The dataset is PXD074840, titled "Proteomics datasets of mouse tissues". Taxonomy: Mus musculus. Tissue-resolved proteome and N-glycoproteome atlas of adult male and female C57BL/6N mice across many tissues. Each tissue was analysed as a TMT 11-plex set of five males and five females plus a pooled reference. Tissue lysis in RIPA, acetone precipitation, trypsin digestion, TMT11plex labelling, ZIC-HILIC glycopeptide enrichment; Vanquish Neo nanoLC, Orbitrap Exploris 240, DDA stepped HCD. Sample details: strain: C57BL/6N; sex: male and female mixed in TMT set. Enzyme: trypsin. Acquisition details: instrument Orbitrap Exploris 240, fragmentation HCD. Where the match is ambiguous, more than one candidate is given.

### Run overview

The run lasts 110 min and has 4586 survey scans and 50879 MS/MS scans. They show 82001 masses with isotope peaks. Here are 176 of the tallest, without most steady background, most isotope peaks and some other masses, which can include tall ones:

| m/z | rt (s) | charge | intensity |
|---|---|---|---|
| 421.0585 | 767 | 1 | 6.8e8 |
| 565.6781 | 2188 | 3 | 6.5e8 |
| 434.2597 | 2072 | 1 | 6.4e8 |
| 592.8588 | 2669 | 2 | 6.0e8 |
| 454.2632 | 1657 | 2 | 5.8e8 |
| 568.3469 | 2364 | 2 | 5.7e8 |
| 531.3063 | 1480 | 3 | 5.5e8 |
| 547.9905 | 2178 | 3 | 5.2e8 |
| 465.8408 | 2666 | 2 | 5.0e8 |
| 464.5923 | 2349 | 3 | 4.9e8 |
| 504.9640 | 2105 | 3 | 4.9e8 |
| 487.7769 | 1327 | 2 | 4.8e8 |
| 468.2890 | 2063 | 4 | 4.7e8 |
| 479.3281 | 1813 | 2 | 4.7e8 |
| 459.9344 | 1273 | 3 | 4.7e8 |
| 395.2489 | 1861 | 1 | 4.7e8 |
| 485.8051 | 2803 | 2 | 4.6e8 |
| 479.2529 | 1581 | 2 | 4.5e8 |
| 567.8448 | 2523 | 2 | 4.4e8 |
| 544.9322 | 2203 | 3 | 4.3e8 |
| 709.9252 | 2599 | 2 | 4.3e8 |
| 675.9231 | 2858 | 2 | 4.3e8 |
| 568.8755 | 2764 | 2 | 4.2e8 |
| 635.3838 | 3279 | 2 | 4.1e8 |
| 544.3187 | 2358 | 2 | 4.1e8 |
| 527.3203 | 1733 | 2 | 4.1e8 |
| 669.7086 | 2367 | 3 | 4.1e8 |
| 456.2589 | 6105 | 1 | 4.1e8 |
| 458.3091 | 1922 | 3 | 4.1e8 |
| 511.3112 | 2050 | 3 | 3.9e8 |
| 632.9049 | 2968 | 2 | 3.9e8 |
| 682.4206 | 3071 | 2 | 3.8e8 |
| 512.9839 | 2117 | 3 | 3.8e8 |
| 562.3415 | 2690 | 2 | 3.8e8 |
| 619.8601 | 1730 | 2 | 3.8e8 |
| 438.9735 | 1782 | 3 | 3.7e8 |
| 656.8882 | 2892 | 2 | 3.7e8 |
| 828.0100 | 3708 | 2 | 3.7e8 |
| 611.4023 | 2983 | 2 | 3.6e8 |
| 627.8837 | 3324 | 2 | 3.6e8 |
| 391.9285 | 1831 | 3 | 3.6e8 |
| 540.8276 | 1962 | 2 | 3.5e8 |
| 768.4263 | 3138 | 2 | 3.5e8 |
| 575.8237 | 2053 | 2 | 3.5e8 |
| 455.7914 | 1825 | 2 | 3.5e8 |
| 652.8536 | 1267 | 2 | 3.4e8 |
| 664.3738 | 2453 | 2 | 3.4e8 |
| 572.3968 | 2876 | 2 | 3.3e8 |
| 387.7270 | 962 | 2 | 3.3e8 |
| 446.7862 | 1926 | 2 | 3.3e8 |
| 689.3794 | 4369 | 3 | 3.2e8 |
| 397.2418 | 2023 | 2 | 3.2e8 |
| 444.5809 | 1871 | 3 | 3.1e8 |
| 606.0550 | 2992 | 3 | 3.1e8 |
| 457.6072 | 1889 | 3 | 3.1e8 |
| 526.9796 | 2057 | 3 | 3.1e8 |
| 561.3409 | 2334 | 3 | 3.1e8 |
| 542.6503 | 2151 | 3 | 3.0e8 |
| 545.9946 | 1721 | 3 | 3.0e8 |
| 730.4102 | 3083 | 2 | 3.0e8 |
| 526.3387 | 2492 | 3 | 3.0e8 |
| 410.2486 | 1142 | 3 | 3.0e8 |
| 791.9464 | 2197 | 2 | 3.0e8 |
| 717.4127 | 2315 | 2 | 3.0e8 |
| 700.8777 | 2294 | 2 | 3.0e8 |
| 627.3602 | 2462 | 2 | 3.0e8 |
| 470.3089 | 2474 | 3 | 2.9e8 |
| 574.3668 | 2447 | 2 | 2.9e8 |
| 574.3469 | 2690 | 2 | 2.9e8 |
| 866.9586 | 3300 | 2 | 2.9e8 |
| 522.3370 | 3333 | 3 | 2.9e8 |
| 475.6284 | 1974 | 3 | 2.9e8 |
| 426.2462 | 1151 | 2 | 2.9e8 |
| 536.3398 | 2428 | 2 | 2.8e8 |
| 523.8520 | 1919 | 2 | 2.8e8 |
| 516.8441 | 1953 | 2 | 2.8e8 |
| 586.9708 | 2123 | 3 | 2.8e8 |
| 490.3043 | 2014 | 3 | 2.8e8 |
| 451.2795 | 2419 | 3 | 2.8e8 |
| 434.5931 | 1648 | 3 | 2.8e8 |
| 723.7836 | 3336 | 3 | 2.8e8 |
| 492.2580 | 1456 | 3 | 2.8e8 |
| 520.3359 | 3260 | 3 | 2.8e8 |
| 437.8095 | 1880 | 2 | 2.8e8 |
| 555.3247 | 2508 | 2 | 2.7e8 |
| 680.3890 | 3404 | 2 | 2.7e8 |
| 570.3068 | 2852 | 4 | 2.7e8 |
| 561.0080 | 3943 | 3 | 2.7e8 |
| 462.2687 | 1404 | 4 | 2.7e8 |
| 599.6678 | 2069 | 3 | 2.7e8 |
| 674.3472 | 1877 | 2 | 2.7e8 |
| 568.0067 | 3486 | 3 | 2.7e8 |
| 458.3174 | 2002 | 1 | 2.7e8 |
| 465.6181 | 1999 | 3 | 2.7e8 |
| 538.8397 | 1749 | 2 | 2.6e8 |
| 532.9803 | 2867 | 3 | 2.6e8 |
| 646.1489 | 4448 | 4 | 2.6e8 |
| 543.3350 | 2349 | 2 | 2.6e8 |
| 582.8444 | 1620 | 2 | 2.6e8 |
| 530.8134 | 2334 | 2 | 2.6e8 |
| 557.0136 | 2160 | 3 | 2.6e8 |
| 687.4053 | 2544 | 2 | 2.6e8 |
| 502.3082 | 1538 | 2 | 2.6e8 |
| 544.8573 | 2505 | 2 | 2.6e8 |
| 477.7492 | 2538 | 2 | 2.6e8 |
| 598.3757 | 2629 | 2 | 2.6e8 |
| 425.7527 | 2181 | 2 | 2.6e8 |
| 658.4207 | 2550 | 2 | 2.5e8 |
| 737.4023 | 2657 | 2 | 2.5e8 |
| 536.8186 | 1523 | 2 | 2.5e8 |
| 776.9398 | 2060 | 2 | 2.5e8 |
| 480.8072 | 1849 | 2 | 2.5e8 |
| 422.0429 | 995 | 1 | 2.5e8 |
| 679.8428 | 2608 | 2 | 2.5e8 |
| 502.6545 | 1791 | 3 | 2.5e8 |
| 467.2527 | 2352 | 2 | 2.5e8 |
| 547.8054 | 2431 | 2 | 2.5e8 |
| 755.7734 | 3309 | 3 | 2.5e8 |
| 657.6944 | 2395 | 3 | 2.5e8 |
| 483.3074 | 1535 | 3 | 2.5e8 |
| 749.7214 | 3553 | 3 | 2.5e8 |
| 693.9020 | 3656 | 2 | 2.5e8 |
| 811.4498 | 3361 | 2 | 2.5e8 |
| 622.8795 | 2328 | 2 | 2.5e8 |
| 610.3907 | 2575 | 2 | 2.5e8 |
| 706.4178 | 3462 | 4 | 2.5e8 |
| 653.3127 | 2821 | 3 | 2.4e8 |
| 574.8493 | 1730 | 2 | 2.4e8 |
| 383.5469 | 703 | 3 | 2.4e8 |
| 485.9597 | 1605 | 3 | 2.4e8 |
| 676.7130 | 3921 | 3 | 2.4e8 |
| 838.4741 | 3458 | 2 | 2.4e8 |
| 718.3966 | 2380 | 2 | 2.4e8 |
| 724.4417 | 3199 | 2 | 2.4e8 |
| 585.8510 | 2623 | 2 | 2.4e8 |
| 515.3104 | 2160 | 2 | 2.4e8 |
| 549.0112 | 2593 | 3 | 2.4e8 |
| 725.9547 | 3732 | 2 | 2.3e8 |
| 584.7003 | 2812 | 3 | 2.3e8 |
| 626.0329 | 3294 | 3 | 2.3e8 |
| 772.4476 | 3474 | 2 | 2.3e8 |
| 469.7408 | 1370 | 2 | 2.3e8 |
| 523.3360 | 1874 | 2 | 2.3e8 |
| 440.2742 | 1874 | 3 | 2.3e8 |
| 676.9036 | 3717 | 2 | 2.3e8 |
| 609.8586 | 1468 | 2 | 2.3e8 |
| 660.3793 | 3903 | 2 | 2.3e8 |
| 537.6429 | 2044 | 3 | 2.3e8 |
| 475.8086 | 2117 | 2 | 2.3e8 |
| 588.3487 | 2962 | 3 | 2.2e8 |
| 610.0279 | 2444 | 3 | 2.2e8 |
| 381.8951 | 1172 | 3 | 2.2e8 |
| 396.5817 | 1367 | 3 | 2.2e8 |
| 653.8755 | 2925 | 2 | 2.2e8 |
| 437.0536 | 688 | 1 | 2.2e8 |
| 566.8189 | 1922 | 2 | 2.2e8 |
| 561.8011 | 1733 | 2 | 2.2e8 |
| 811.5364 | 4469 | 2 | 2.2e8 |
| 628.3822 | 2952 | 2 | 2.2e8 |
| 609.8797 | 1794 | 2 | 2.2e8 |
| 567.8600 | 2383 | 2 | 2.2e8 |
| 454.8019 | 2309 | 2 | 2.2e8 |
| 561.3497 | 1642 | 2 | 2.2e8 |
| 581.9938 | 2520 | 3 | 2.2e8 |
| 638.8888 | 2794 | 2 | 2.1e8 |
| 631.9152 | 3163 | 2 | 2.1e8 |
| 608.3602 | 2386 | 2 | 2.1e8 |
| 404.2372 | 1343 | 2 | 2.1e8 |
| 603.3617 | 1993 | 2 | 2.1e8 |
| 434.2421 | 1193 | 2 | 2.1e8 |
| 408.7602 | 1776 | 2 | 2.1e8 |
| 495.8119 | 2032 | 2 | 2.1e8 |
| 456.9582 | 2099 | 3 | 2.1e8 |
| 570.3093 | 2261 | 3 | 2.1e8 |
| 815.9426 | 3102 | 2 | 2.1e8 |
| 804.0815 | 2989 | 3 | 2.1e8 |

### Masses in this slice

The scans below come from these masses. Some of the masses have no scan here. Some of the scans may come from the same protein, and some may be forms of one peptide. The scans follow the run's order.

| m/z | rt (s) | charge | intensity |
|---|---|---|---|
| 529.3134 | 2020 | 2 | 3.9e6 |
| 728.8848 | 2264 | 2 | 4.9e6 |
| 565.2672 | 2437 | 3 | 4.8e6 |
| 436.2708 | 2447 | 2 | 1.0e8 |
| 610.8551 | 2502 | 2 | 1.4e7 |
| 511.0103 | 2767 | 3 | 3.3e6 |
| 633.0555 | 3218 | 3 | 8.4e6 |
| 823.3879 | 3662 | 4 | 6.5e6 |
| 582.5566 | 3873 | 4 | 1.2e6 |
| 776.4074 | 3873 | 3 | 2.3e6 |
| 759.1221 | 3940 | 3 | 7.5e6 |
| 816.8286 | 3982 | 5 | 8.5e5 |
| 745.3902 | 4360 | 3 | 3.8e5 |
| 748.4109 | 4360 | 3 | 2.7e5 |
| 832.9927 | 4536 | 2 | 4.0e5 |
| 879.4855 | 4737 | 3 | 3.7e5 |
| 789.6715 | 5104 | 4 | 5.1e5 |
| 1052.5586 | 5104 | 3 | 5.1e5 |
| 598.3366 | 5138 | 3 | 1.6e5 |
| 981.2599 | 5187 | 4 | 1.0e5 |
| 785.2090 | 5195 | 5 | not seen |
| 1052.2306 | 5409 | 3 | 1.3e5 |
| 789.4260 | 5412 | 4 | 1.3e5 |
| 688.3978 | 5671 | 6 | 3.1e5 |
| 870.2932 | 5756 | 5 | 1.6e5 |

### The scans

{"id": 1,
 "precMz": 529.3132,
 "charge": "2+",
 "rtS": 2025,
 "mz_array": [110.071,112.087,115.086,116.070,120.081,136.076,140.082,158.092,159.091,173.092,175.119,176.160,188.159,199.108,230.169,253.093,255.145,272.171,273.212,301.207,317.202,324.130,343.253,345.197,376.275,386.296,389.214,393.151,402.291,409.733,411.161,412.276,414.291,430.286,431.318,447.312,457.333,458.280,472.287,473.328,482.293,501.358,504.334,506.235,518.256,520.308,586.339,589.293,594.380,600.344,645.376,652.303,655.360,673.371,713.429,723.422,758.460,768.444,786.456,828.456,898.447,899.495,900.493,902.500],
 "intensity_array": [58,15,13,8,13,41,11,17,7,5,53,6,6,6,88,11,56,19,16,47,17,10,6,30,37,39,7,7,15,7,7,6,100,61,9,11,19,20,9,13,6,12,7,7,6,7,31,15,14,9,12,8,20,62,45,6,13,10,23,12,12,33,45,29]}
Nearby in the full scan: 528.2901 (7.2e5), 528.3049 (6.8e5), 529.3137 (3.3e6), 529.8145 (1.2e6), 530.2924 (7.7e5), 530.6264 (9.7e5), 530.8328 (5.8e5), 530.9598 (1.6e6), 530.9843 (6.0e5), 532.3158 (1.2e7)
Fragment matches: 175.119 = y1, 272.171 = y2, 472.287 = y4, 600.344 = y5, 713.429 = y6, 345.197 = b1, 458.280 = b2, 586.339 = b3, 673.371 = b4, 786.456 = b5, 158.092 = y1-NH3, 255.145 = y2-NH3, 655.360 = b4-H2O, 768.444 = b5-H2O, 317.202 = a1, 430.286 = a2, 645.376 = a4, 758.460 = a5, 520.308 = precursor-H2O++, 112.087 = R-NH3 immonium, 230.169 = tag ion
Shortlist:
  (tmt)-DIQSLPR [99%]
Protein: EH domain-containing protein 1 (Ehd1, Q9WVK4) (or a close relative)

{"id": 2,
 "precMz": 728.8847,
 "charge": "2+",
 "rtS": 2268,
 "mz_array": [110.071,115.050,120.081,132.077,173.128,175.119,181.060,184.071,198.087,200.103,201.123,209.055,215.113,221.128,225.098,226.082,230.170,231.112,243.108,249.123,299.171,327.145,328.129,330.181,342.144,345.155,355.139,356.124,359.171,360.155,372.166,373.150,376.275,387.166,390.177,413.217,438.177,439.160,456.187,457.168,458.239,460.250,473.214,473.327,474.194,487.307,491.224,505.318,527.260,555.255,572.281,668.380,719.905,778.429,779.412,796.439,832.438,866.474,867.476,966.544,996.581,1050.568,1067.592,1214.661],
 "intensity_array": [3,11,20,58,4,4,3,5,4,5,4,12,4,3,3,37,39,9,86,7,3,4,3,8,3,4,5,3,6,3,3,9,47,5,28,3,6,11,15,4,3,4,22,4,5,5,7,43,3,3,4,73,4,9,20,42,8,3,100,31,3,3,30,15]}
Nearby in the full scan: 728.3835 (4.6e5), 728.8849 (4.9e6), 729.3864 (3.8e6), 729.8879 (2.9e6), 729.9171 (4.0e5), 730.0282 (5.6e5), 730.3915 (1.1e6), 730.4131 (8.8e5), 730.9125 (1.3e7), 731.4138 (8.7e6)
Fragment matches: 376.275 = y1, 505.318 = y2, 668.380 = y3, 796.439 = y4, 867.476 = y5, 966.544 = y6, 1067.592 = y7, 1214.661 = y8, 243.108 = b2, 390.177 = b3, 491.224 = b4, 487.307 = y2-H2O, 778.429 = y4-H2O, 779.412 = y4-NH3, 1050.568 = y7-NH3, 225.098 = b2-H2O, 226.082 = b2-NH3, 372.166 = b3-H2O, 373.150 = b3-NH3, 473.214 = b4-H2O, 474.194 = b4-NH3, 572.281 = b5-H2O, 215.113 = a2, 173.128 = internal TV-CO, 200.103 = internal AQ, 201.123 = internal TV, 221.128 = internal FT-CO, 231.112 = internal FT-H2O, 249.123 = internal FT, 299.171 = internal VAQ, 120.081 = F immonium, 230.170 = tag ion
Shortlist:
  NQFTVAQYEK(tmt) [99%]
Protein: Sulfotransferase 1 family member D1 (Sult1d1, Q3UZZ6)

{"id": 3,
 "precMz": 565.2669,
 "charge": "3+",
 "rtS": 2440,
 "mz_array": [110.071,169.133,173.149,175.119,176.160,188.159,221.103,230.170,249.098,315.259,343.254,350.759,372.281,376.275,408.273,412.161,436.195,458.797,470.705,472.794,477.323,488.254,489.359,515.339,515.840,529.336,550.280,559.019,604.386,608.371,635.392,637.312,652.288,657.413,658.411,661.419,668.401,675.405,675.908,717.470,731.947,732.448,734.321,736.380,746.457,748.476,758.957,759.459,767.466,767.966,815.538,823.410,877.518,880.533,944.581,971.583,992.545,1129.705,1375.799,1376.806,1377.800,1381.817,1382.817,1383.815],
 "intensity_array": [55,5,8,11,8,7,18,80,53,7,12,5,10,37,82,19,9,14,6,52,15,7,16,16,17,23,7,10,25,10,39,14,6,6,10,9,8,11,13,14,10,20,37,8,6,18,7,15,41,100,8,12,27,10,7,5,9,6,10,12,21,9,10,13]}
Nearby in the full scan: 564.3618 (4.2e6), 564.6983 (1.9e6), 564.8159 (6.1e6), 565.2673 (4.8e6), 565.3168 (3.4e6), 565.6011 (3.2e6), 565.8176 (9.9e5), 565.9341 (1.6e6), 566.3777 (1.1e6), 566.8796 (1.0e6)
Fragment matches: 175.119 = y1, 550.280 = y4, 637.312 = y5, 736.380 = y6, 823.410 = y7, 488.254 = b2, 734.321 = b4, 436.195 = b5++, 470.705 = b6-H2O++, 110.071 = H immonium, 230.170 = tag ion
Shortlist:
  (tmt)-EEMDHSVSPFMR [90%]
Protein: Sulfotransferase 1 family member D1 (Sult1d1, Q3UZZ6)
Likely co-fragmented peptide: (tmt)-LK(tmt)DELASTK(tmt)/3 at m/z 564.69, with 376.275 = y1, 477.323 = y2, 635.392 = y4, 748.476 = y5, 815.538 = b3, 877.518 = y6, 944.581 = b4, 992.545 = y7

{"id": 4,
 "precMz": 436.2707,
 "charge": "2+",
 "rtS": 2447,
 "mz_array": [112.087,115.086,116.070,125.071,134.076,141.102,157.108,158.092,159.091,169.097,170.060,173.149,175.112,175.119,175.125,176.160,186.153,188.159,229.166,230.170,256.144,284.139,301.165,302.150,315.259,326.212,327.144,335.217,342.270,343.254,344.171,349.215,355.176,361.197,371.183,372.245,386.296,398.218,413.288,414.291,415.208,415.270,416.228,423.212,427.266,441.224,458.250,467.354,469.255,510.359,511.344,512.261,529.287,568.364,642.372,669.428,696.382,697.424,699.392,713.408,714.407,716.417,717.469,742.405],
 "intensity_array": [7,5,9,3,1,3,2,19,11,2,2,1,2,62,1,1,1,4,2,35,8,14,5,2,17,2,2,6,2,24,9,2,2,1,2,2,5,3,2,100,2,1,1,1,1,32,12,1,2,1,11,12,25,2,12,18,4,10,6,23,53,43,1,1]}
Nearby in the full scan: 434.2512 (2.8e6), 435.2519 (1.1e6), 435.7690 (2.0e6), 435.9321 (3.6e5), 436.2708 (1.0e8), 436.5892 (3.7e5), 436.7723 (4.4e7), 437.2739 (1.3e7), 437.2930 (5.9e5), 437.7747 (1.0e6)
Fragment matches: no ion series assigned
Shortlist: unknown

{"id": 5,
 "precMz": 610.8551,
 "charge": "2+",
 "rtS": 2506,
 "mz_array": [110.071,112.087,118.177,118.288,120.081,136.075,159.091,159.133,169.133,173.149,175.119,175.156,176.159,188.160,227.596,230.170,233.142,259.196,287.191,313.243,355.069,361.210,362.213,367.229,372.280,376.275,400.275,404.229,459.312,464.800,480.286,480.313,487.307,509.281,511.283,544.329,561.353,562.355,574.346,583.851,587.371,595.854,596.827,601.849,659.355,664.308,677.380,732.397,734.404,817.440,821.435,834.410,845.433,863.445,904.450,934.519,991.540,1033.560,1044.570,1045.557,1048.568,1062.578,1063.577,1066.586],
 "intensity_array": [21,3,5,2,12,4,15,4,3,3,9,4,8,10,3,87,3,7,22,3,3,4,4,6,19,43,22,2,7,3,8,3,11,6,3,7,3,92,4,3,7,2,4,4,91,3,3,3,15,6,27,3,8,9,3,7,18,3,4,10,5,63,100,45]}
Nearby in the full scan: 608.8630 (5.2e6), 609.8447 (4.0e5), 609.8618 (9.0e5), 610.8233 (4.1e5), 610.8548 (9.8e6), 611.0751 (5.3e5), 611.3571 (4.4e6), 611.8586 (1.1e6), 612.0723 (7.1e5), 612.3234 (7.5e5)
Fragment matches: 376.275 = y1, 562.355 = y2, 677.380 = y3, 734.404 = y4, 821.435 = y5, 934.519 = y6, 287.191 = b1, 400.275 = b2, 487.307 = b3, 544.329 = b4, 659.355 = b5, 845.433 = b6, 259.196 = a1, 372.280 = a2, 459.312 = a3, 817.440 = a6, 601.849 = precursor-H2O++, 159.091 = W immonium, 230.170 = tag ion
Shortlist:
  (tmt)-GISGDWK(tmt) [99%]
Protein: Sulfotransferase 1 family member D1 (Sult1d1, Q3UZZ6) (or a close relative)

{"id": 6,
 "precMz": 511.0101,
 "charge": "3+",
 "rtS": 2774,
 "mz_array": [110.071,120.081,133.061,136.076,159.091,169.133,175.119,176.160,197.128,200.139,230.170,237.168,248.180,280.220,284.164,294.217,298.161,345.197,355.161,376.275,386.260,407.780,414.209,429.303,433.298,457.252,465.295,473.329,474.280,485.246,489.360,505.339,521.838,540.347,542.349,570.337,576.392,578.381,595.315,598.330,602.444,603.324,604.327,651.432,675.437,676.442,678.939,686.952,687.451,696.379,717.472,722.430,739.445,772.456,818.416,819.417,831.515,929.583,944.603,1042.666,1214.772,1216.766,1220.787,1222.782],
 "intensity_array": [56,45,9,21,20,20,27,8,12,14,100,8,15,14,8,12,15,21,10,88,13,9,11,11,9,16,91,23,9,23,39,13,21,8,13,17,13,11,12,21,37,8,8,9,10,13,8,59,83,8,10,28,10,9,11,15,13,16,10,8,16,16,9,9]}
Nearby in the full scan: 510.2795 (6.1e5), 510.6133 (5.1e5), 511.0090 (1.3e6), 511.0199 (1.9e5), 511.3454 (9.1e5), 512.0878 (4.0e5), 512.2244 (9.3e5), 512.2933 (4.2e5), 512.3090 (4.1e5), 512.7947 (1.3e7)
Fragment matches: 376.275 = y1, 489.360 = y2, 602.444 = y3, 717.472 = y4, 831.515 = y5, 944.603 = y6, 294.217 = b1++, 407.780 = b3++, 929.583 = b4, 465.295 = b4++, 1042.666 = b5, 521.838 = b5++, 578.381 = b6++, 505.339 = precursor-NH3+++, 230.170 = tag ion
Shortlist:
  (tmt)-K(tmt)LNDLIK(tmt) [99%]
Protein: EH domain-containing protein 1 (Ehd1, Q9WVK4) (or a close relative)

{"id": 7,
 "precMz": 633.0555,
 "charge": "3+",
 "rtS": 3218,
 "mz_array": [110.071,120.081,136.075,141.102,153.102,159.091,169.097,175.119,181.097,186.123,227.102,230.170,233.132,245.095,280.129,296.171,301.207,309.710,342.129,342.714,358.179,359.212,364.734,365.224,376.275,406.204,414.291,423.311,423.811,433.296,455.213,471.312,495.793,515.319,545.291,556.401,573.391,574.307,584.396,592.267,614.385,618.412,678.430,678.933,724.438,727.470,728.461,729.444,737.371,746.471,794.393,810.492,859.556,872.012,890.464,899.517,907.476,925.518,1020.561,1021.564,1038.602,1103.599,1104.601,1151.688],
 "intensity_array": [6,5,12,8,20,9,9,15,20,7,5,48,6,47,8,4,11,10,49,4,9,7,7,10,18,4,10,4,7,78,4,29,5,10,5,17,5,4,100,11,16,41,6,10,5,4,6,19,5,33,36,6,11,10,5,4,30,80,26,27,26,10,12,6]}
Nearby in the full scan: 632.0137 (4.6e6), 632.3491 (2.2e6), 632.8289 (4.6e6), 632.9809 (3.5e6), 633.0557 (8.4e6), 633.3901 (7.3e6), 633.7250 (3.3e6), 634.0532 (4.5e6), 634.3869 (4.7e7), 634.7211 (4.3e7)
Fragment matches: no ion series assigned
Shortlist: unknown
Seems to contain ions of: (tmt)-WVVIGDENYGEGSSR/3 at m/z 632.98, with 175.119 = y1, 406.204 = y4, 515.319 = b2, 592.267 = y6, 614.385 = b3, 727.470 = b4, 899.517 = b6

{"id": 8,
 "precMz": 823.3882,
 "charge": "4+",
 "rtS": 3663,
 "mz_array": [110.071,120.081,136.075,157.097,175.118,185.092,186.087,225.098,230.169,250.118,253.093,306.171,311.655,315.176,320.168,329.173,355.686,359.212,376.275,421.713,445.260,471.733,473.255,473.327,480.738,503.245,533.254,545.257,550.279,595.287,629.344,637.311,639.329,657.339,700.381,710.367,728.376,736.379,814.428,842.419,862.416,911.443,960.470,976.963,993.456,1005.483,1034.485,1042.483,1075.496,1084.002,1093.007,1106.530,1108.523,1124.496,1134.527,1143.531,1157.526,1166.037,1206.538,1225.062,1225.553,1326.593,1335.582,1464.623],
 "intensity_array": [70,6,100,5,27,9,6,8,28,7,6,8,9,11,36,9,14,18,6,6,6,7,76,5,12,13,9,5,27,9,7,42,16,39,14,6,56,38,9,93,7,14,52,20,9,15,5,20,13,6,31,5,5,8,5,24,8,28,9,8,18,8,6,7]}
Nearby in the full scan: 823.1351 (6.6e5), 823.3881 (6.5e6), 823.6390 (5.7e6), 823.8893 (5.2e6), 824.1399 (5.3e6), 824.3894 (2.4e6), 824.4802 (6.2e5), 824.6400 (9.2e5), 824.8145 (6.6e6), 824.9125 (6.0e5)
Against scan 3, the neutral mass is about 1596.74 Da heavier. The peaks in common include scan 3's y1, y4, y5 and y6.
Fragment matches: 175.118 = y1, 550.279 = y4, 637.311 = y5, 736.379 = y6, 960.470 = y8, 480.738 = y8++, 1075.496 = y9, 1206.538 = y10, 1335.582 = y11, 1464.623 = y12, 911.443 = y13++, 976.963 = y14++, 1042.483 = y15++, 1093.007 = y16++, 1143.531 = y17++, 1225.062 = y18++, 359.212 = b1, 473.255 = b2, 657.339 = b4, 728.376 = b5, 842.419 = b6, 1005.483 = b7, 1106.530 = b8, 1108.523 = b15++, 1166.037 = b16++, 533.254 = y4-NH3, 471.733 = y8-H2O++, 1084.002 = y16-H2O++, 1134.527 = y17-H2O++, 639.329 = b4-H2O, 710.367 = b5-H2O, 1034.485 = b14-NH3++, 1157.526 = b16-NH3++, 1225.553 = b17-H2O++, 445.260 = a2, 629.344 = a4, 700.381 = a5, 814.428 = a6, 157.097 = internal PS-CO, 185.092 = internal PS, 186.087 = internal AN, 225.098 = internal HS, 253.093 = internal DH, 110.071 = H immonium, 120.081 = F immonium, 136.075 = Y immonium, 230.169 = tag ion
Shortlist:
  (tmt)-ENPSANYTTMMK(tmt)EEMDHSVSPFMR [99%]
Protein: Sulfotransferase 1 family member D1 (Sult1d1, Q3UZZ6)

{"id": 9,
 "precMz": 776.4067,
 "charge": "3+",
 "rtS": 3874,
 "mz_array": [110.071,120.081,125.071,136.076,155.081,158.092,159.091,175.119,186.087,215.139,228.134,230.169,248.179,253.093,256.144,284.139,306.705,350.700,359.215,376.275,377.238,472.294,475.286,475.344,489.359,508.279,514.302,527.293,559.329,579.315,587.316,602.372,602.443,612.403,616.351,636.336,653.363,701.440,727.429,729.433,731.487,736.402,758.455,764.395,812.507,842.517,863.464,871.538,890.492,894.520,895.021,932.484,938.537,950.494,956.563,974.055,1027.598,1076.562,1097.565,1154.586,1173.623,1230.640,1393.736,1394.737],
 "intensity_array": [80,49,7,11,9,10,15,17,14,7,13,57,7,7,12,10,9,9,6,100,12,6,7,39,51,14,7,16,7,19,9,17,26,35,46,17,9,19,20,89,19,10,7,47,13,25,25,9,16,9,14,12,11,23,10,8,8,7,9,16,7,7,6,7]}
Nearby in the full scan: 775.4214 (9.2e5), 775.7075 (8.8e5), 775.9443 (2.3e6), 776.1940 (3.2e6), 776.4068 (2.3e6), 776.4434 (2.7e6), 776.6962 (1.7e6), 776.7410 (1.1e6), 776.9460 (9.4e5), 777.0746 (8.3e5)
Fragment matches: 376.275 = y1, 475.344 = y2, 612.403 = y3, 306.705 = y3++, 727.429 = y4, 890.492 = y5, 1076.562 = y6, 1173.623 = y7, 587.316 = y7++, 1230.640 = y8, 377.238 = b1, 508.279 = b2, 579.315 = b3, 636.336 = b4, 764.395 = b5, 863.464 = b6, 950.494 = b7, 1097.565 = b8, 1154.586 = b9, 932.484 = b7-H2O, 736.402 = a5, 155.081 = internal GP, 158.092 = internal GQ-CO, 186.087 = internal GQ, 228.134 = internal QV, 253.093 = internal DH, 256.144 = internal PW-CO, 284.139 = internal PW, 110.071 = H immonium, 120.081 = F immonium, 136.076 = Y immonium, 159.091 = W immonium, 230.169 = tag ion
Shortlist:
  (tmt)-FMAGQVSFGPWYDHVK(tmt) [99%]
Protein: Sulfotransferase 1 family member D1 (Sult1d1, Q3UZZ6)
Likely co-fragmented peptide: (tmt)-EISGIINAQASPK(tmt)EEC(cam)ALEIIK(tmt)/4 at m/z 775.94, with 472.294 = b2, 489.359 = y2, 559.329 = b3, 602.443 = y3, 616.351 = b4, 729.433 = b5, 731.487 = y4, 842.517 = b6, 956.563 = b7, 1027.598 = b8

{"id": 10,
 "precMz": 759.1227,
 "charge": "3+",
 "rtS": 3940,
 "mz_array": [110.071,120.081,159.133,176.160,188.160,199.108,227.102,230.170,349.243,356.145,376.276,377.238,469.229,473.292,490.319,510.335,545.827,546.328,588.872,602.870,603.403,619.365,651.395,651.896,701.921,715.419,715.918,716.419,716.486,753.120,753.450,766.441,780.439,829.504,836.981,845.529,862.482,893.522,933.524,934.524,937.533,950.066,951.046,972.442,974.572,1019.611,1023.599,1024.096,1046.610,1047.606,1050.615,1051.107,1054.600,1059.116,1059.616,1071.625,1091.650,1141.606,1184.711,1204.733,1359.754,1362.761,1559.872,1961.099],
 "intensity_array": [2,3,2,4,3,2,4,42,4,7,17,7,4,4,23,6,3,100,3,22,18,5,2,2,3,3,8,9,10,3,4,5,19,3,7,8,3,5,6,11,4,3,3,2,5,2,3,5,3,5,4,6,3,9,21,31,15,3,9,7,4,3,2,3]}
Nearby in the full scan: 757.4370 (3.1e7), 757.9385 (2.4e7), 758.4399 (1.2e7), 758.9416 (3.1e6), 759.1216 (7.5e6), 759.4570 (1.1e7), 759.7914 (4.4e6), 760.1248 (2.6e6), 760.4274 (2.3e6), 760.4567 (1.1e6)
Fragment matches: 376.276 = y1, 603.403 = y3, 716.486 = y4, 845.529 = y5, 974.572 = y6, 1071.625 = y7, 1184.711 = y8, 950.066 = y12++, 377.238 = b1, 490.319 = b2, 619.365 = b3, 1091.650 = b5, 546.328 = b5++, 1204.733 = b6, 602.870 = b6++, 651.395 = b7++, 715.918 = b8++, 1559.872 = b9, 780.439 = b9++, 836.981 = b10++, 893.522 = b11++, 473.292 = y2-NH3, 1054.600 = y7-NH3, 349.243 = a1, 753.120 = precursor-H2O+++, 753.450 = precursor-NH3+++, 199.108 = internal PE-CO, 227.102 = internal PE, 356.145 = internal PEE, 469.229 = internal IPEE, 715.419 = internal LEK(tmt)D, 120.081 = F immonium, 230.170 = tag ion, 651.896 = b7++ 13C, 716.419 = b8++ 13C
Shortlist:
  (tmt)-FLEK(tmt)DIPEEILNK(tmt) [99%]
Protein: Sulfotransferase 1 family member D1 (Sult1d1, Q3UZZ6)

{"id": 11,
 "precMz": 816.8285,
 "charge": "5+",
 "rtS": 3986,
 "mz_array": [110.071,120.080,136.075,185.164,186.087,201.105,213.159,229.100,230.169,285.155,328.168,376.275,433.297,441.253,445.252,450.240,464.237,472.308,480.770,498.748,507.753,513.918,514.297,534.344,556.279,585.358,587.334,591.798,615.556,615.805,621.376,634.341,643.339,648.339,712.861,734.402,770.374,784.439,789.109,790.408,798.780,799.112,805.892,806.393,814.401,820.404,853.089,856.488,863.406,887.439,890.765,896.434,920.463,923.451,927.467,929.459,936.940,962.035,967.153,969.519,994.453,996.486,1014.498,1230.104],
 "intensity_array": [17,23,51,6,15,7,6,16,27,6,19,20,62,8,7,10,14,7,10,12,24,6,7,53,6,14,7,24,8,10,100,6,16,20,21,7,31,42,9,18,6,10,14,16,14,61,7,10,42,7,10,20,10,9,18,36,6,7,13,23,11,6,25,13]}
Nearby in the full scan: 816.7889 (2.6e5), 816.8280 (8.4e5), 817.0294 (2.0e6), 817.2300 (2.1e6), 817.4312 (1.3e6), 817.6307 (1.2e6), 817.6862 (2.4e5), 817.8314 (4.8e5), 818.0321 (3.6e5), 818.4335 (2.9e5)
Fragment matches: 376.275 = y1, 433.297 = y2, 534.344 = y3, 621.376 = y4, 784.439 = y5, 969.519 = y7, 514.297 = b2, 643.339 = b3, 790.408 = b4, 927.467 = b5, 464.237 = b5++, 1014.498 = b6, 507.753 = b6++, 556.279 = b7++, 591.798 = b8++, 648.339 = b9++, 712.861 = b10++, 770.374 = b11++, 513.918 = b11+++, 805.892 = b12++, 863.406 = b13++, 936.940 = b14++, 994.453 = b15++, 1230.104 = b17++, 820.404 = b17+++, 896.434 = b19+++, 929.459 = b20+++, 967.153 = b21+++, 996.486 = b6-H2O, 498.748 = b6-H2O++, 185.164 = internal VL-CO, 186.087 = internal GQ, 201.105 = internal PM-CO, 213.159 = internal VL, 229.100 = internal PM, 285.155 = internal VGQ, 328.168 = internal PMV, 441.253 = internal PMVL, 472.308 = internal NK(tmt), 587.334 = internal DNK(tmt), 734.402 = internal FDNK(tmt), 110.071 = H immonium, 120.080 = F immonium, 136.075 = Y immonium, 230.169 = tag ion, 806.393 = b12++ 13C
Shortlist:
  (tmt)-FHEFHSPALEDADFDNK(tmt)PMVLLVGQYSTGK(tmt) [99%]
Protein: EH domain-containing protein 1 (Ehd1, Q9WVK4) (or a close relative)

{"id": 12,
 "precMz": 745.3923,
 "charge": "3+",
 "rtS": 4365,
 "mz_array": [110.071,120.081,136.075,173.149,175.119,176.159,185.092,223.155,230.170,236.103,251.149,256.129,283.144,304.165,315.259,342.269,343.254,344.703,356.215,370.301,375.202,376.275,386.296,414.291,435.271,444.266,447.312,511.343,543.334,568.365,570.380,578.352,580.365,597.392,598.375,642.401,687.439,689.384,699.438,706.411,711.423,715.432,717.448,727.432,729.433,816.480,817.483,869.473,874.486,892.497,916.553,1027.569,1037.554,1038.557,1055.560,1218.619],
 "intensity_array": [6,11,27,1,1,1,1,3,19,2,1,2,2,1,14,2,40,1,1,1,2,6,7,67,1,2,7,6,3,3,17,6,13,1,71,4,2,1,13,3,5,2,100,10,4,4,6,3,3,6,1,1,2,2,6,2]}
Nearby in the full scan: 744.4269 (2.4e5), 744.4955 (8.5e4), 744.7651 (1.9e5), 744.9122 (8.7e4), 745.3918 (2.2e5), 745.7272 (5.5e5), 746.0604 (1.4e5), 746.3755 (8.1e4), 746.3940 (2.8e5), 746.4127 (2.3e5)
Fragment matches: 376.275 = y1, 447.312 = y2, 578.352 = y3, 706.411 = y4, 869.473 = y5, 444.266 = b2, 543.334 = b3, 642.401 = b4, 729.433 = b5, 892.497 = b6, 1055.560 = b7, 1218.619 = b8, 689.384 = y4-NH3, 711.423 = b5-H2O, 874.486 = b6-H2O, 1037.554 = b7-H2O, 1027.569 = a7, 120.081 = F immonium, 136.075 = Y immonium, 230.170 = tag ion, 1038.557 = b7-H2O 13C
Shortlist:
  (tmt)-DVVVSYYYFYQMAK(tmt) [99%]
Protein: Sulfotransferase 1 family member D1 (Sult1d1, Q3UZZ6)

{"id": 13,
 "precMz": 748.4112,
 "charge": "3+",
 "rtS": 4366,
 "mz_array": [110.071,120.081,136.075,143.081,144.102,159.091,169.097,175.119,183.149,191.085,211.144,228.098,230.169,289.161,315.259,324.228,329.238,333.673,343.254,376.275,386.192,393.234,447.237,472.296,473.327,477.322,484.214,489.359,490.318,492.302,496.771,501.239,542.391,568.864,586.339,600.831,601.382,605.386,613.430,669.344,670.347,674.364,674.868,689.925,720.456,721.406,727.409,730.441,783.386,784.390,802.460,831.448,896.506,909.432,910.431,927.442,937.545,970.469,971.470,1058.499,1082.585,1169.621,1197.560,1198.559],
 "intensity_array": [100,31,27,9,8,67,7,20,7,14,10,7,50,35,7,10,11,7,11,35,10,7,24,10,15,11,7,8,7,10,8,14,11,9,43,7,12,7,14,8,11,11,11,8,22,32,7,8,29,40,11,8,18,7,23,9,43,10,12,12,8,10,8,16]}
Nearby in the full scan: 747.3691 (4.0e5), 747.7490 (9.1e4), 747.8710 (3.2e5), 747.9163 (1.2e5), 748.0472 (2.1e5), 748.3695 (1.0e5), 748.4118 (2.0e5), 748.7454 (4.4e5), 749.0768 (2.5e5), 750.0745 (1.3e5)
Fragment matches: 175.119 = y1, 289.161 = y2, 501.239 = y4, 727.409 = y6, 937.545 = y8, 674.364 = y11++, 329.238 = b1, 492.302 = b2, 605.386 = b3, 896.506 = b6, 1082.585 = b7, 1169.621 = b8, 484.214 = y4-NH3, 324.228 = internal PLL, 110.071 = H immonium, 120.081 = F immonium, 136.075 = Y immonium, 159.091 = W immonium, 230.169 = tag ion, 674.868 = y11++ 13C
Shortlist:
  (tmt)-VYIGSFWSHPLLIPDNR [99%]
Protein: EH domain-containing protein 1 (Ehd1, Q9WVK4) (or a close relative)

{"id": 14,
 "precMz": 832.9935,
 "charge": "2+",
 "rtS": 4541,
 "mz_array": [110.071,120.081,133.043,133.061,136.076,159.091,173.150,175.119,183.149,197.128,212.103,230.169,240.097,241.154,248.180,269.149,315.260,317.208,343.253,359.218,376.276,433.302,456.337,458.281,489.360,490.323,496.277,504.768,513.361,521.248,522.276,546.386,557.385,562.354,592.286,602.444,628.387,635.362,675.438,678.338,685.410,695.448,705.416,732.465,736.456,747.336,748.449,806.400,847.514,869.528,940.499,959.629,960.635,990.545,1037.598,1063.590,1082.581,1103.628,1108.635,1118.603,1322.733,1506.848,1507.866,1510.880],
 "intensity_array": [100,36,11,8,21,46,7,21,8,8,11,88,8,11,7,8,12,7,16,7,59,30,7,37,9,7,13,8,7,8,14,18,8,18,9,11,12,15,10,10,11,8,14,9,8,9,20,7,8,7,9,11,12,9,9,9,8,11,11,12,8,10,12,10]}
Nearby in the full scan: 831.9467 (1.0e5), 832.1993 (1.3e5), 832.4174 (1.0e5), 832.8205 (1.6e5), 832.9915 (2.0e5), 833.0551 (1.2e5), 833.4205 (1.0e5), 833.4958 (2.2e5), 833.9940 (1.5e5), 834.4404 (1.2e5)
Fragment matches: 376.276 = y1, 562.354 = y2, 675.438 = y3, 1037.598 = y7, 1108.635 = y8, 1322.733 = y10, 343.253 = b1, 458.281 = b2, 628.387 = b4, 685.410 = b5, 990.545 = b8, 1103.628 = b9, 315.260 = a1, 120.081 = F immonium, 159.091 = W immonium, 230.169 = tag ion
Shortlist:
  (tmt)-IDVAGFSALWK(tmt) [99%]
Protein: Peflin (Pef1, Q8BFY6)

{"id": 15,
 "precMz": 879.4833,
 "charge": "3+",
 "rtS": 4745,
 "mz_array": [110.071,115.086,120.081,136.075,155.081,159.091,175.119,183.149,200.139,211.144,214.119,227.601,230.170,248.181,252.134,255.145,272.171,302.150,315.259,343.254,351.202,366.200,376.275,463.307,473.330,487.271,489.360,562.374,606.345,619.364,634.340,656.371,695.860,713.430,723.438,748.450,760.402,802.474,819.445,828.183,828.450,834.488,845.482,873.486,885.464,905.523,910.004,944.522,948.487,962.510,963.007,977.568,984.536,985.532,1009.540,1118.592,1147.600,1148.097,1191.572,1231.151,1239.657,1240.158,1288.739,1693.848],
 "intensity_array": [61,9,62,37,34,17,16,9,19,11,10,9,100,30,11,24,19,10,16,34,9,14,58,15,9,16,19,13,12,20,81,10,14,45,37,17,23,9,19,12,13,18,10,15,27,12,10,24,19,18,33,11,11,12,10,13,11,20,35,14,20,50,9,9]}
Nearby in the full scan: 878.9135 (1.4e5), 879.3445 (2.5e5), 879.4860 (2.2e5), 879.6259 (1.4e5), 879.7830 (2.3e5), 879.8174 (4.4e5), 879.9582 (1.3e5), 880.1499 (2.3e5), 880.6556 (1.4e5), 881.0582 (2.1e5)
Relative to scan 1, the neutral mass is about 1578.82 Da heavier. The peaks in common include that scan's y1, y2 and y6.
Fragment matches: 175.119 = y1, 272.171 = y2, 713.430 = y6, 828.450 = y7, 723.438 = y10++, 1009.540 = y15++, 1147.600 = y17++, 343.254 = b1, 619.364 = b3, 819.445 = b5, 948.487 = b6, 1191.572 = b8, 962.510 = b12++, 255.145 = y2-NH3, 315.259 = a1, 873.486 = precursor-H2O+++, 120.081 = F immonium, 230.170 = tag ion, 963.007 = b12++ 13C, 1148.097 = y17++ 13C
Shortlist:
  (tmt)-LFEAEEQDLFK(tmt)DIQSLPR [99%]
Protein: EH domain-containing protein 1 (Ehd1, Q9WVK4)

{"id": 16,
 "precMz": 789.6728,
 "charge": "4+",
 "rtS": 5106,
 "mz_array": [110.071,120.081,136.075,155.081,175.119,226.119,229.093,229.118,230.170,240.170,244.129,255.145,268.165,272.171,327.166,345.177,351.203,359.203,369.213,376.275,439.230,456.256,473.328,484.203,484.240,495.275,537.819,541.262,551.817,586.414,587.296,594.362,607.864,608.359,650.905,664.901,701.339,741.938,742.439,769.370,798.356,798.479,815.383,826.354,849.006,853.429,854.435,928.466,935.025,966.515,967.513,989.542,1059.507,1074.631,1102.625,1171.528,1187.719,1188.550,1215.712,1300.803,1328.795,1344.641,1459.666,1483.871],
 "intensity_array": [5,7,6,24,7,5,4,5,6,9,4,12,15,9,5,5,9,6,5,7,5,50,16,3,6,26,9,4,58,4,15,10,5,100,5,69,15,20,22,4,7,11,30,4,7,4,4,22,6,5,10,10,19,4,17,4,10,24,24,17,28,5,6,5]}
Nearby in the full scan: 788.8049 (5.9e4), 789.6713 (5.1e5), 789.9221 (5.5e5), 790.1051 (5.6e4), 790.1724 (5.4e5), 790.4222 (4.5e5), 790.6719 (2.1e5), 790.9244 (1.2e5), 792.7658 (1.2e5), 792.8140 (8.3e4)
Fragment matches: 175.119 = y1, 272.171 = y2, 359.203 = y3, 456.256 = y4, 587.296 = y5, 701.339 = y6, 815.383 = y7, 928.466 = y8, 1059.507 = y9, 1188.550 = y10, 1344.641 = y12, 1459.666 = y13, 989.542 = b6, 495.275 = b6++, 1102.625 = b7, 551.817 = b7++, 1215.712 = b8, 608.359 = b8++, 1328.795 = b9, 664.901 = b9++, 741.938 = b11++, 798.479 = b12++, 849.006 = b13++, 935.025 = b15++, 255.145 = y2-NH3, 439.230 = y4-NH3, 798.356 = y7-NH3, 1171.528 = y10-NH3, 1074.631 = a7, 1187.719 = a8, 1300.803 = a9, 155.081 = internal PG, 229.093 = internal NN, 229.118 = internal VE, 268.165 = internal IPG, 369.213 = internal PGIT, 484.240 = internal PGITN(deam), 541.262 = internal PGITN(deam)G, 120.081 = F immonium, 230.170 = tag ion, 742.439 = b11++ 13C
Shortlist:
  (tmt)-RVPFMELIIPGITN(deam)GVEMLNNMPSPR [98%]
Protein: Sulfotransferase 1 family member D1 (Sult1d1, Q3UZZ6)

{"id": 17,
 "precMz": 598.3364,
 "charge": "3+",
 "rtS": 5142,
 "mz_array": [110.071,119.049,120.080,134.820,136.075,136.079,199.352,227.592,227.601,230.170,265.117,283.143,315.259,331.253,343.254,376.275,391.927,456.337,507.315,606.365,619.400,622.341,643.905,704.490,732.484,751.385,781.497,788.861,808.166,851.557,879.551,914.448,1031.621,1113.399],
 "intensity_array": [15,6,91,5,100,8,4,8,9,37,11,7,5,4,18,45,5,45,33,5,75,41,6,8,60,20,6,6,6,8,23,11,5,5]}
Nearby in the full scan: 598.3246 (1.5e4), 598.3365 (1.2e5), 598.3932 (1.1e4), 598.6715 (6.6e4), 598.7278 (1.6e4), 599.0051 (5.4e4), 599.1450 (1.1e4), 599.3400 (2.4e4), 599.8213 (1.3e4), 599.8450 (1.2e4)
Fragment matches: 376.275 = y1, 507.315 = y2, 622.341 = y3, 751.385 = y4, 914.448 = y5, 343.254 = b1, 456.337 = b2, 619.400 = b3, 732.484 = b4, 879.551 = b5, 315.259 = a1, 704.490 = a4, 851.557 = a5, 120.080 = F immonium, 136.075 = Y immonium, 230.170 = tag ion
Shortlist:
  (tmt)-ILYLFYEDMK(tmt) [99%]
Protein: Sulfotransferase 1 family member D1 (Sult1d1, Q3UZZ6) (or a close relative)

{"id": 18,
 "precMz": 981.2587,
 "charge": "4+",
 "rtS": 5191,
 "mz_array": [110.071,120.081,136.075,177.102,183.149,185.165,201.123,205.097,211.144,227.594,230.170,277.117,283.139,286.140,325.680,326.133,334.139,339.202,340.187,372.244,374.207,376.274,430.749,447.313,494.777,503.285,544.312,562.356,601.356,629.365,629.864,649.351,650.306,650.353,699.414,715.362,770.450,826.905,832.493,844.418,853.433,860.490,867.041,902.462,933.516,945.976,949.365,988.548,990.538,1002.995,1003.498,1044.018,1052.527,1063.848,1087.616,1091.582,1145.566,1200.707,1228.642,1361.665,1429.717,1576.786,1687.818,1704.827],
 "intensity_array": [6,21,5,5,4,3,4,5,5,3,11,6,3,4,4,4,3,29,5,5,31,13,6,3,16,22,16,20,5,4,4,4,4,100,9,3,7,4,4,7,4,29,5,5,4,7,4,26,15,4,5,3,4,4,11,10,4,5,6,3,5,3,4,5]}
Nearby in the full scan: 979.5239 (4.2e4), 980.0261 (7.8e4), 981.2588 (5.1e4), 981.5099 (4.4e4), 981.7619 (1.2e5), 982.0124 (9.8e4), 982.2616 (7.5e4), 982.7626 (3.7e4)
Fragment matches: 376.274 = y1, 562.356 = y2, 699.414 = y3, 770.450 = y4, 933.516 = y5, 990.538 = y6, 1091.582 = y7, 1228.642 = y8, 1429.717 = y10, 715.362 = y10++, 1576.786 = y11, 902.462 = y13++, 945.976 = y14++, 1002.995 = y15++, 1052.527 = y16++, 1145.566 = y18++, 1361.665 = y22++, 372.244 = b2, 503.285 = b3, 650.353 = b4, 860.490 = b6, 988.548 = b7, 1087.616 = b8, 1200.707 = b9, 1687.818 = y12-NH3, 844.418 = y12-NH3++, 1044.018 = y16-NH3++, 832.493 = a6, 177.102 = internal GF-CO, 183.149 = internal PL-CO, 205.097 = internal GF, 211.144 = internal PL, 277.117 = internal FE, 286.140 = internal VDA, 334.139 = internal GFE, 339.202 = internal PLQ, 110.071 = H immonium, 120.081 = F immonium, 136.075 = Y immonium, 230.170 = tag ion, 1003.498 = y15++ 13C
Shortlist:
  (tmt)-AAMFPLQVLGFEVDAVNSVQFSNHTGYAHWK(tmt) [99%]
Protein: Pyridoxal kinase (Pdxk, Q8K183)

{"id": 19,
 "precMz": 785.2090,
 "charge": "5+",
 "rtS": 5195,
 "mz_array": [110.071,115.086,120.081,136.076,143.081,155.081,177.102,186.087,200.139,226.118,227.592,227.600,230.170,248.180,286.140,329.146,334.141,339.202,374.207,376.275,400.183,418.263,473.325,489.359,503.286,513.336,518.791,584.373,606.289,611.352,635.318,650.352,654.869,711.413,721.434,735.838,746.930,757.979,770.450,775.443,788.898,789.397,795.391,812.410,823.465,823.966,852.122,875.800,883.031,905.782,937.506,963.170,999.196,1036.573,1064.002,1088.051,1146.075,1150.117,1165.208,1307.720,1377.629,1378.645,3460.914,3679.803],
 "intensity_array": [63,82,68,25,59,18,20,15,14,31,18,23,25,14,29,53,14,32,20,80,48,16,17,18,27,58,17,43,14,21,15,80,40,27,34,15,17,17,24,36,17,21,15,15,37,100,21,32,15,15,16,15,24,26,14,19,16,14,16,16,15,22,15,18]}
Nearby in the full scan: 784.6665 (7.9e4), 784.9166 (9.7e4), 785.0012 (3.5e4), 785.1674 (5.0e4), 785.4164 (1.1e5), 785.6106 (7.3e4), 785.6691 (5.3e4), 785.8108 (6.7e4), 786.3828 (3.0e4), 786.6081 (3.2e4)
The same neutral mass as scan 18, in a different charge state and at about the same time. Shared peaks include scan 18's b3, b4, y1 and y4.
Fragment matches: 376.275 = y1, 770.450 = y4, 788.898 = y11++, 1088.051 = y17++, 503.286 = b3, 650.352 = b4, 286.140 = internal VDA, 334.141 = internal GFE, 339.202 = internal PLQ, 400.183 = internal DAVN, 110.071 = H immonium, 120.081 = F immonium, 136.076 = Y immonium, 230.170 = tag ion, 789.397 = y11++ 13C
Shortlist:
  (tmt)-AAMFPLQVLGFEVDAVNSVQFSNHTGYAHWK(tmt) [55%]
  something else [45%]
Protein: Pyridoxal kinase (Pdxk, Q8K183), if the peptide is right

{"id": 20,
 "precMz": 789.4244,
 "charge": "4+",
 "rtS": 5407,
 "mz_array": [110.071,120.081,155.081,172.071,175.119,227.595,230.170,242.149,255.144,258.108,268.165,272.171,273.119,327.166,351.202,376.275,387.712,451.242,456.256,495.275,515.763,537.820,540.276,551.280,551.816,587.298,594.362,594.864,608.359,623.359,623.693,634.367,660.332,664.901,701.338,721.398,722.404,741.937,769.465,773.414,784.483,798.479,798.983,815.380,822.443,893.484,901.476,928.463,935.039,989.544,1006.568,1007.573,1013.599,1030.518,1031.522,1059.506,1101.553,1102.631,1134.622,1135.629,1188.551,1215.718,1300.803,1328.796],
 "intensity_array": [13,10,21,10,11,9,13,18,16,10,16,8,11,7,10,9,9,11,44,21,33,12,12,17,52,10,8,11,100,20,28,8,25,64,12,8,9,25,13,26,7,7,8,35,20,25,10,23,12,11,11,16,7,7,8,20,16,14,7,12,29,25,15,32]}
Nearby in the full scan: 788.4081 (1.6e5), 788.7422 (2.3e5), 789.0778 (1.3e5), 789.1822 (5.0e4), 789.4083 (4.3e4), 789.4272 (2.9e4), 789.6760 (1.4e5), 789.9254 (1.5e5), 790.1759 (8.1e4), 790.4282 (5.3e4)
Compared with scan 16, this peptide measures about 0.99 Da lighter. The peaks in common include scan 16's y2, y4, y5, y6, y7, y8, y9 and y10.
Fragment matches: 175.119 = y1, 272.171 = y2, 456.256 = y4, 587.298 = y5, 701.338 = y6, 815.380 = y7, 928.463 = y8, 1059.506 = y9, 1188.551 = y10, 989.544 = b6, 495.275 = b6++, 1102.631 = b7, 551.816 = b7++, 1215.718 = b8, 608.359 = b8++, 1328.796 = b9, 664.901 = b9++, 741.937 = b11++, 798.479 = b12++, 255.144 = y2-NH3, 1300.803 = a9, 155.081 = internal PG, 172.071 = internal NG, 268.165 = internal IPG, 273.119 = internal TNG, 540.276 = internal PGITNG, 120.081 = F immonium, 230.170 = tag ion, 798.983 = b12++ 13C
Shortlist:
  (tmt)-RVPFMELIIPGITNGVEMLNNMPSPR [99%]
Protein: Sulfotransferase 1 family member D1 (Sult1d1, Q3UZZ6)

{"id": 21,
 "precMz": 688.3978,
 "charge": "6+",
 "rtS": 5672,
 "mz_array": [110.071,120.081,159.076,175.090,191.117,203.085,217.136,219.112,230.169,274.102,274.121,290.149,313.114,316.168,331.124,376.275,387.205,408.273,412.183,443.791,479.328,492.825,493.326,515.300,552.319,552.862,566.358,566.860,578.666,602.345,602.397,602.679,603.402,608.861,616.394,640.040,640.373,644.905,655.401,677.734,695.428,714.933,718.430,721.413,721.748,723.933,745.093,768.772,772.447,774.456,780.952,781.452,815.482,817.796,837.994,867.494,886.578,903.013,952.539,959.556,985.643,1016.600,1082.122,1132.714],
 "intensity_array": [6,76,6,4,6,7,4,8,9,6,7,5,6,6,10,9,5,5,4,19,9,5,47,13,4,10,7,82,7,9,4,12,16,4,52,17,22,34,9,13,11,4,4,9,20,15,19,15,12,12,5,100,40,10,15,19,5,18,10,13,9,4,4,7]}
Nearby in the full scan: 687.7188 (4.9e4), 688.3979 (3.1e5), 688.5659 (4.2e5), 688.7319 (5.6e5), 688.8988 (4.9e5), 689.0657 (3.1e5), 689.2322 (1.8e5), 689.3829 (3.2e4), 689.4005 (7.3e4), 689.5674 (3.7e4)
Fragment matches: 376.275 = y1, 603.402 = y3, 718.430 = y4, 815.482 = y5, 952.539 = y6, 655.401 = y7++, 774.456 = y9++, 867.494 = y10++, 578.666 = y10+++, 903.013 = y11++, 602.345 = y11+++, 959.556 = y12++, 640.040 = y12+++, 677.734 = y13+++, 721.413 = y14+++, 745.093 = y15+++, 768.772 = y16+++, 817.796 = y17+++, 408.273 = b3++, 886.578 = b4, 443.791 = b4++, 985.643 = b5, 493.326 = b5++, 1132.714 = b6, 566.860 = b6++, 616.394 = b7++, 644.905 = b8++, 695.428 = b9++, 723.933 = b10++, 781.452 = b11++, 837.994 = b12++, 714.933 = b10-H2O++, 772.447 = b11-H2O++, 159.076 = internal GT, 175.090 = internal AM-CO, 191.117 = internal FA-CO, 203.085 = internal AM, 219.112 = internal FA, 274.102 = internal TGD, 274.121 = internal AAM, 290.149 = internal FAA, 316.168 = internal AML, 331.124 = internal GTGD, 387.205 = internal AAML, 110.071 = H immonium, 120.081 = F immonium, 230.169 = tag ion, 602.679 = y11+++ 13C, 640.373 = y12+++ 13C, 721.748 = y14+++ 13C
Shortlist:
  (tmt)-K(tmt)VEAVFVGTGDLFAAMLLAWTHK(tmt)HPDNLK(tmt) [99%]
Protein: Pyridoxal kinase (Pdxk, Q8K183)

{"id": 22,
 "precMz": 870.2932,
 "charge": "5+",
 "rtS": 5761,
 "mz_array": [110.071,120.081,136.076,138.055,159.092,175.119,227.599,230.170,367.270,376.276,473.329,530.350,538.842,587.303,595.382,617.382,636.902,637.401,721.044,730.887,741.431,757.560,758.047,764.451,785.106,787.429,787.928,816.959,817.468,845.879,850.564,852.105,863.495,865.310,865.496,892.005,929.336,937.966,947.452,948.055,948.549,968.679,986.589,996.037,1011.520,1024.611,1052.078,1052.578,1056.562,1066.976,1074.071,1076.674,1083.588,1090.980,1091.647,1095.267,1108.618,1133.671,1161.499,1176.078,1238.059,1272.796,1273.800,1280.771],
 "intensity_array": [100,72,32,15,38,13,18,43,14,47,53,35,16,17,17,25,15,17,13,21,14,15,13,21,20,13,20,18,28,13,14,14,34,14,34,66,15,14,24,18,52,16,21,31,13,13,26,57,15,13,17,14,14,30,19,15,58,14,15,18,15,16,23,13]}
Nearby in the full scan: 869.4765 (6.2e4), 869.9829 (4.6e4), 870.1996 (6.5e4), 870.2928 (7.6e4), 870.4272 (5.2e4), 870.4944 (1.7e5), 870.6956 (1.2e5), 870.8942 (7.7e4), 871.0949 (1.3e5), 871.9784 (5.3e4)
Fragment matches: 376.276 = y1, 367.270 = y2++, 1076.674 = y5, 538.842 = y5++, 595.382 = y6++, 741.431 = y8++, 863.495 = y10++, 892.005 = y11++, 948.549 = y12++, 817.468 = b5, 816.959 = b10++, 1052.078 = b14++, 1108.618 = b15++, 785.106 = b16+++, 110.071 = H immonium, 120.081 = F immonium, 136.076 = Y immonium, 230.170 = tag ion, 1052.578 = b14++ 13C
Shortlist:
  (tmt)-IIETMPMTEK(tmt)VEELLHVIGPFYEIVEDK(tmt)K(tmt) [90%]
Protein: Acyl-CoA-binding domain-containing protein 5 (Acbd5, Q5XG73)

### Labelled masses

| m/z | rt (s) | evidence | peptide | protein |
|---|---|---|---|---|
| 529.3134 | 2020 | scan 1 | (tmt)-DIQSLPR | Ehd1 (or a close relative) |
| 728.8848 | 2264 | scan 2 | NQFTVAQYEK(tmt) | Sult1d1 |
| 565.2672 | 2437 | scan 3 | (tmt)-EEMDHSVSPFMR | Sult1d1 |
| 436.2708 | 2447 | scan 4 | not assigned | - |
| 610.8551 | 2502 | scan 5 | (tmt)-GISGDWK(tmt) | Sult1d1 (or a close relative) |
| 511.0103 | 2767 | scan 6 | (tmt)-K(tmt)LNDLIK(tmt) | Ehd1 (or a close relative) |
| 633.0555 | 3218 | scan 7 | not assigned | - |
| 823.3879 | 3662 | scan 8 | (tmt)-ENPSANYTTMMK(tmt)EEMDHSVSPFMR | Sult1d1 |
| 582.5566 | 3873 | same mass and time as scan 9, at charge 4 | (tmt)-FMAGQVSFGPWYDHVK(tmt) | Sult1d1 |
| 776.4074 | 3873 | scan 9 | (tmt)-FMAGQVSFGPWYDHVK(tmt) | Sult1d1 |
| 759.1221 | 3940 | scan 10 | (tmt)-FLEK(tmt)DIPEEILNK(tmt) | Sult1d1 |
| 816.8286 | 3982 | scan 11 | (tmt)-FHEFHSPALEDADFDNK(tmt)PMVLLVGQYSTGK(tmt) | Ehd1 (or a close relative) |
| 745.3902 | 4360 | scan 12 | (tmt)-DVVVSYYYFYQMAK(tmt) | Sult1d1 |
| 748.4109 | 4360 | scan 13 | (tmt)-VYIGSFWSHPLLIPDNR | Ehd1 (or a close relative) |
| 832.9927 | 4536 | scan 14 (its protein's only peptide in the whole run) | (tmt)-IDVAGFSALWK(tmt) | Pef1 (rests on one peptide) |
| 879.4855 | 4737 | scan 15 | (tmt)-LFEAEEQDLFK(tmt)DIQSLPR | Ehd1 |
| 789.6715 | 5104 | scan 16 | (tmt)-RVPFMELIIPGITN(deam)GVEMLNNMPSPR | Sult1d1 |
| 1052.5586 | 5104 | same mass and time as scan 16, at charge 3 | (tmt)-RVPFMELIIPGITN(deam)GVEMLNNMPSPR | Sult1d1 |
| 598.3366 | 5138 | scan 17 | (tmt)-ILYLFYEDMK(tmt) | Sult1d1 (or a close relative) |
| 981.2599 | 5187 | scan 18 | (tmt)-AAMFPLQVLGFEVDAVNSVQFSNHTGYAHWK(tmt) | Pdxk |
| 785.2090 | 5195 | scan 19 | (tmt)-AAMFPLQVLGFEVDAVNSVQFSNHTGYAHWK(tmt) (uncertain) | Pdxk, if the peptide is right |
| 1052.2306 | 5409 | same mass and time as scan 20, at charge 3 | (tmt)-RVPFMELIIPGITNGVEMLNNMPSPR | Sult1d1 |
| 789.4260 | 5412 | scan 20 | (tmt)-RVPFMELIIPGITNGVEMLNNMPSPR | Sult1d1 |
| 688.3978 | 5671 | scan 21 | (tmt)-K(tmt)VEAVFVGTGDLFAAMLLAWTHK(tmt)HPDNLK(tmt) | Pdxk |
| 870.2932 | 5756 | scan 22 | (tmt)-IIETMPMTEK(tmt)VEELLHVIGPFYEIVEDK(tmt)K(tmt) | Acbd5 |

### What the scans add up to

- Scans 1, 6, 11, 13 and 15: 5 peptides of EH domain-containing protein 1 (Ehd1, Q9WVK4). These scans cover residues 42-71, 252-268, 270-287 and 293-299 of its 534 residues. 4 of the peptides could also come from a close relative.
- Scans 2, 3, 5, 8, 9, 10, 12, 16, 17 and 20: 9 peptides of Sulfotransferase 1 family member D1 (Sult1d1, Q3UZZ6). These scans cover residues 78-103, 134-147, 162-177, 188-197, 210-222, 234-257 and 259-275 of its 295 residues. 2 of the peptides could also come from a close relative.
- Scans 18 and 21: 2 peptides of Pyridoxal kinase (Pdxk, Q8K183). These scans cover residues 23-53 and 225-253 of its 312 residues. Scan 19 may belong here too.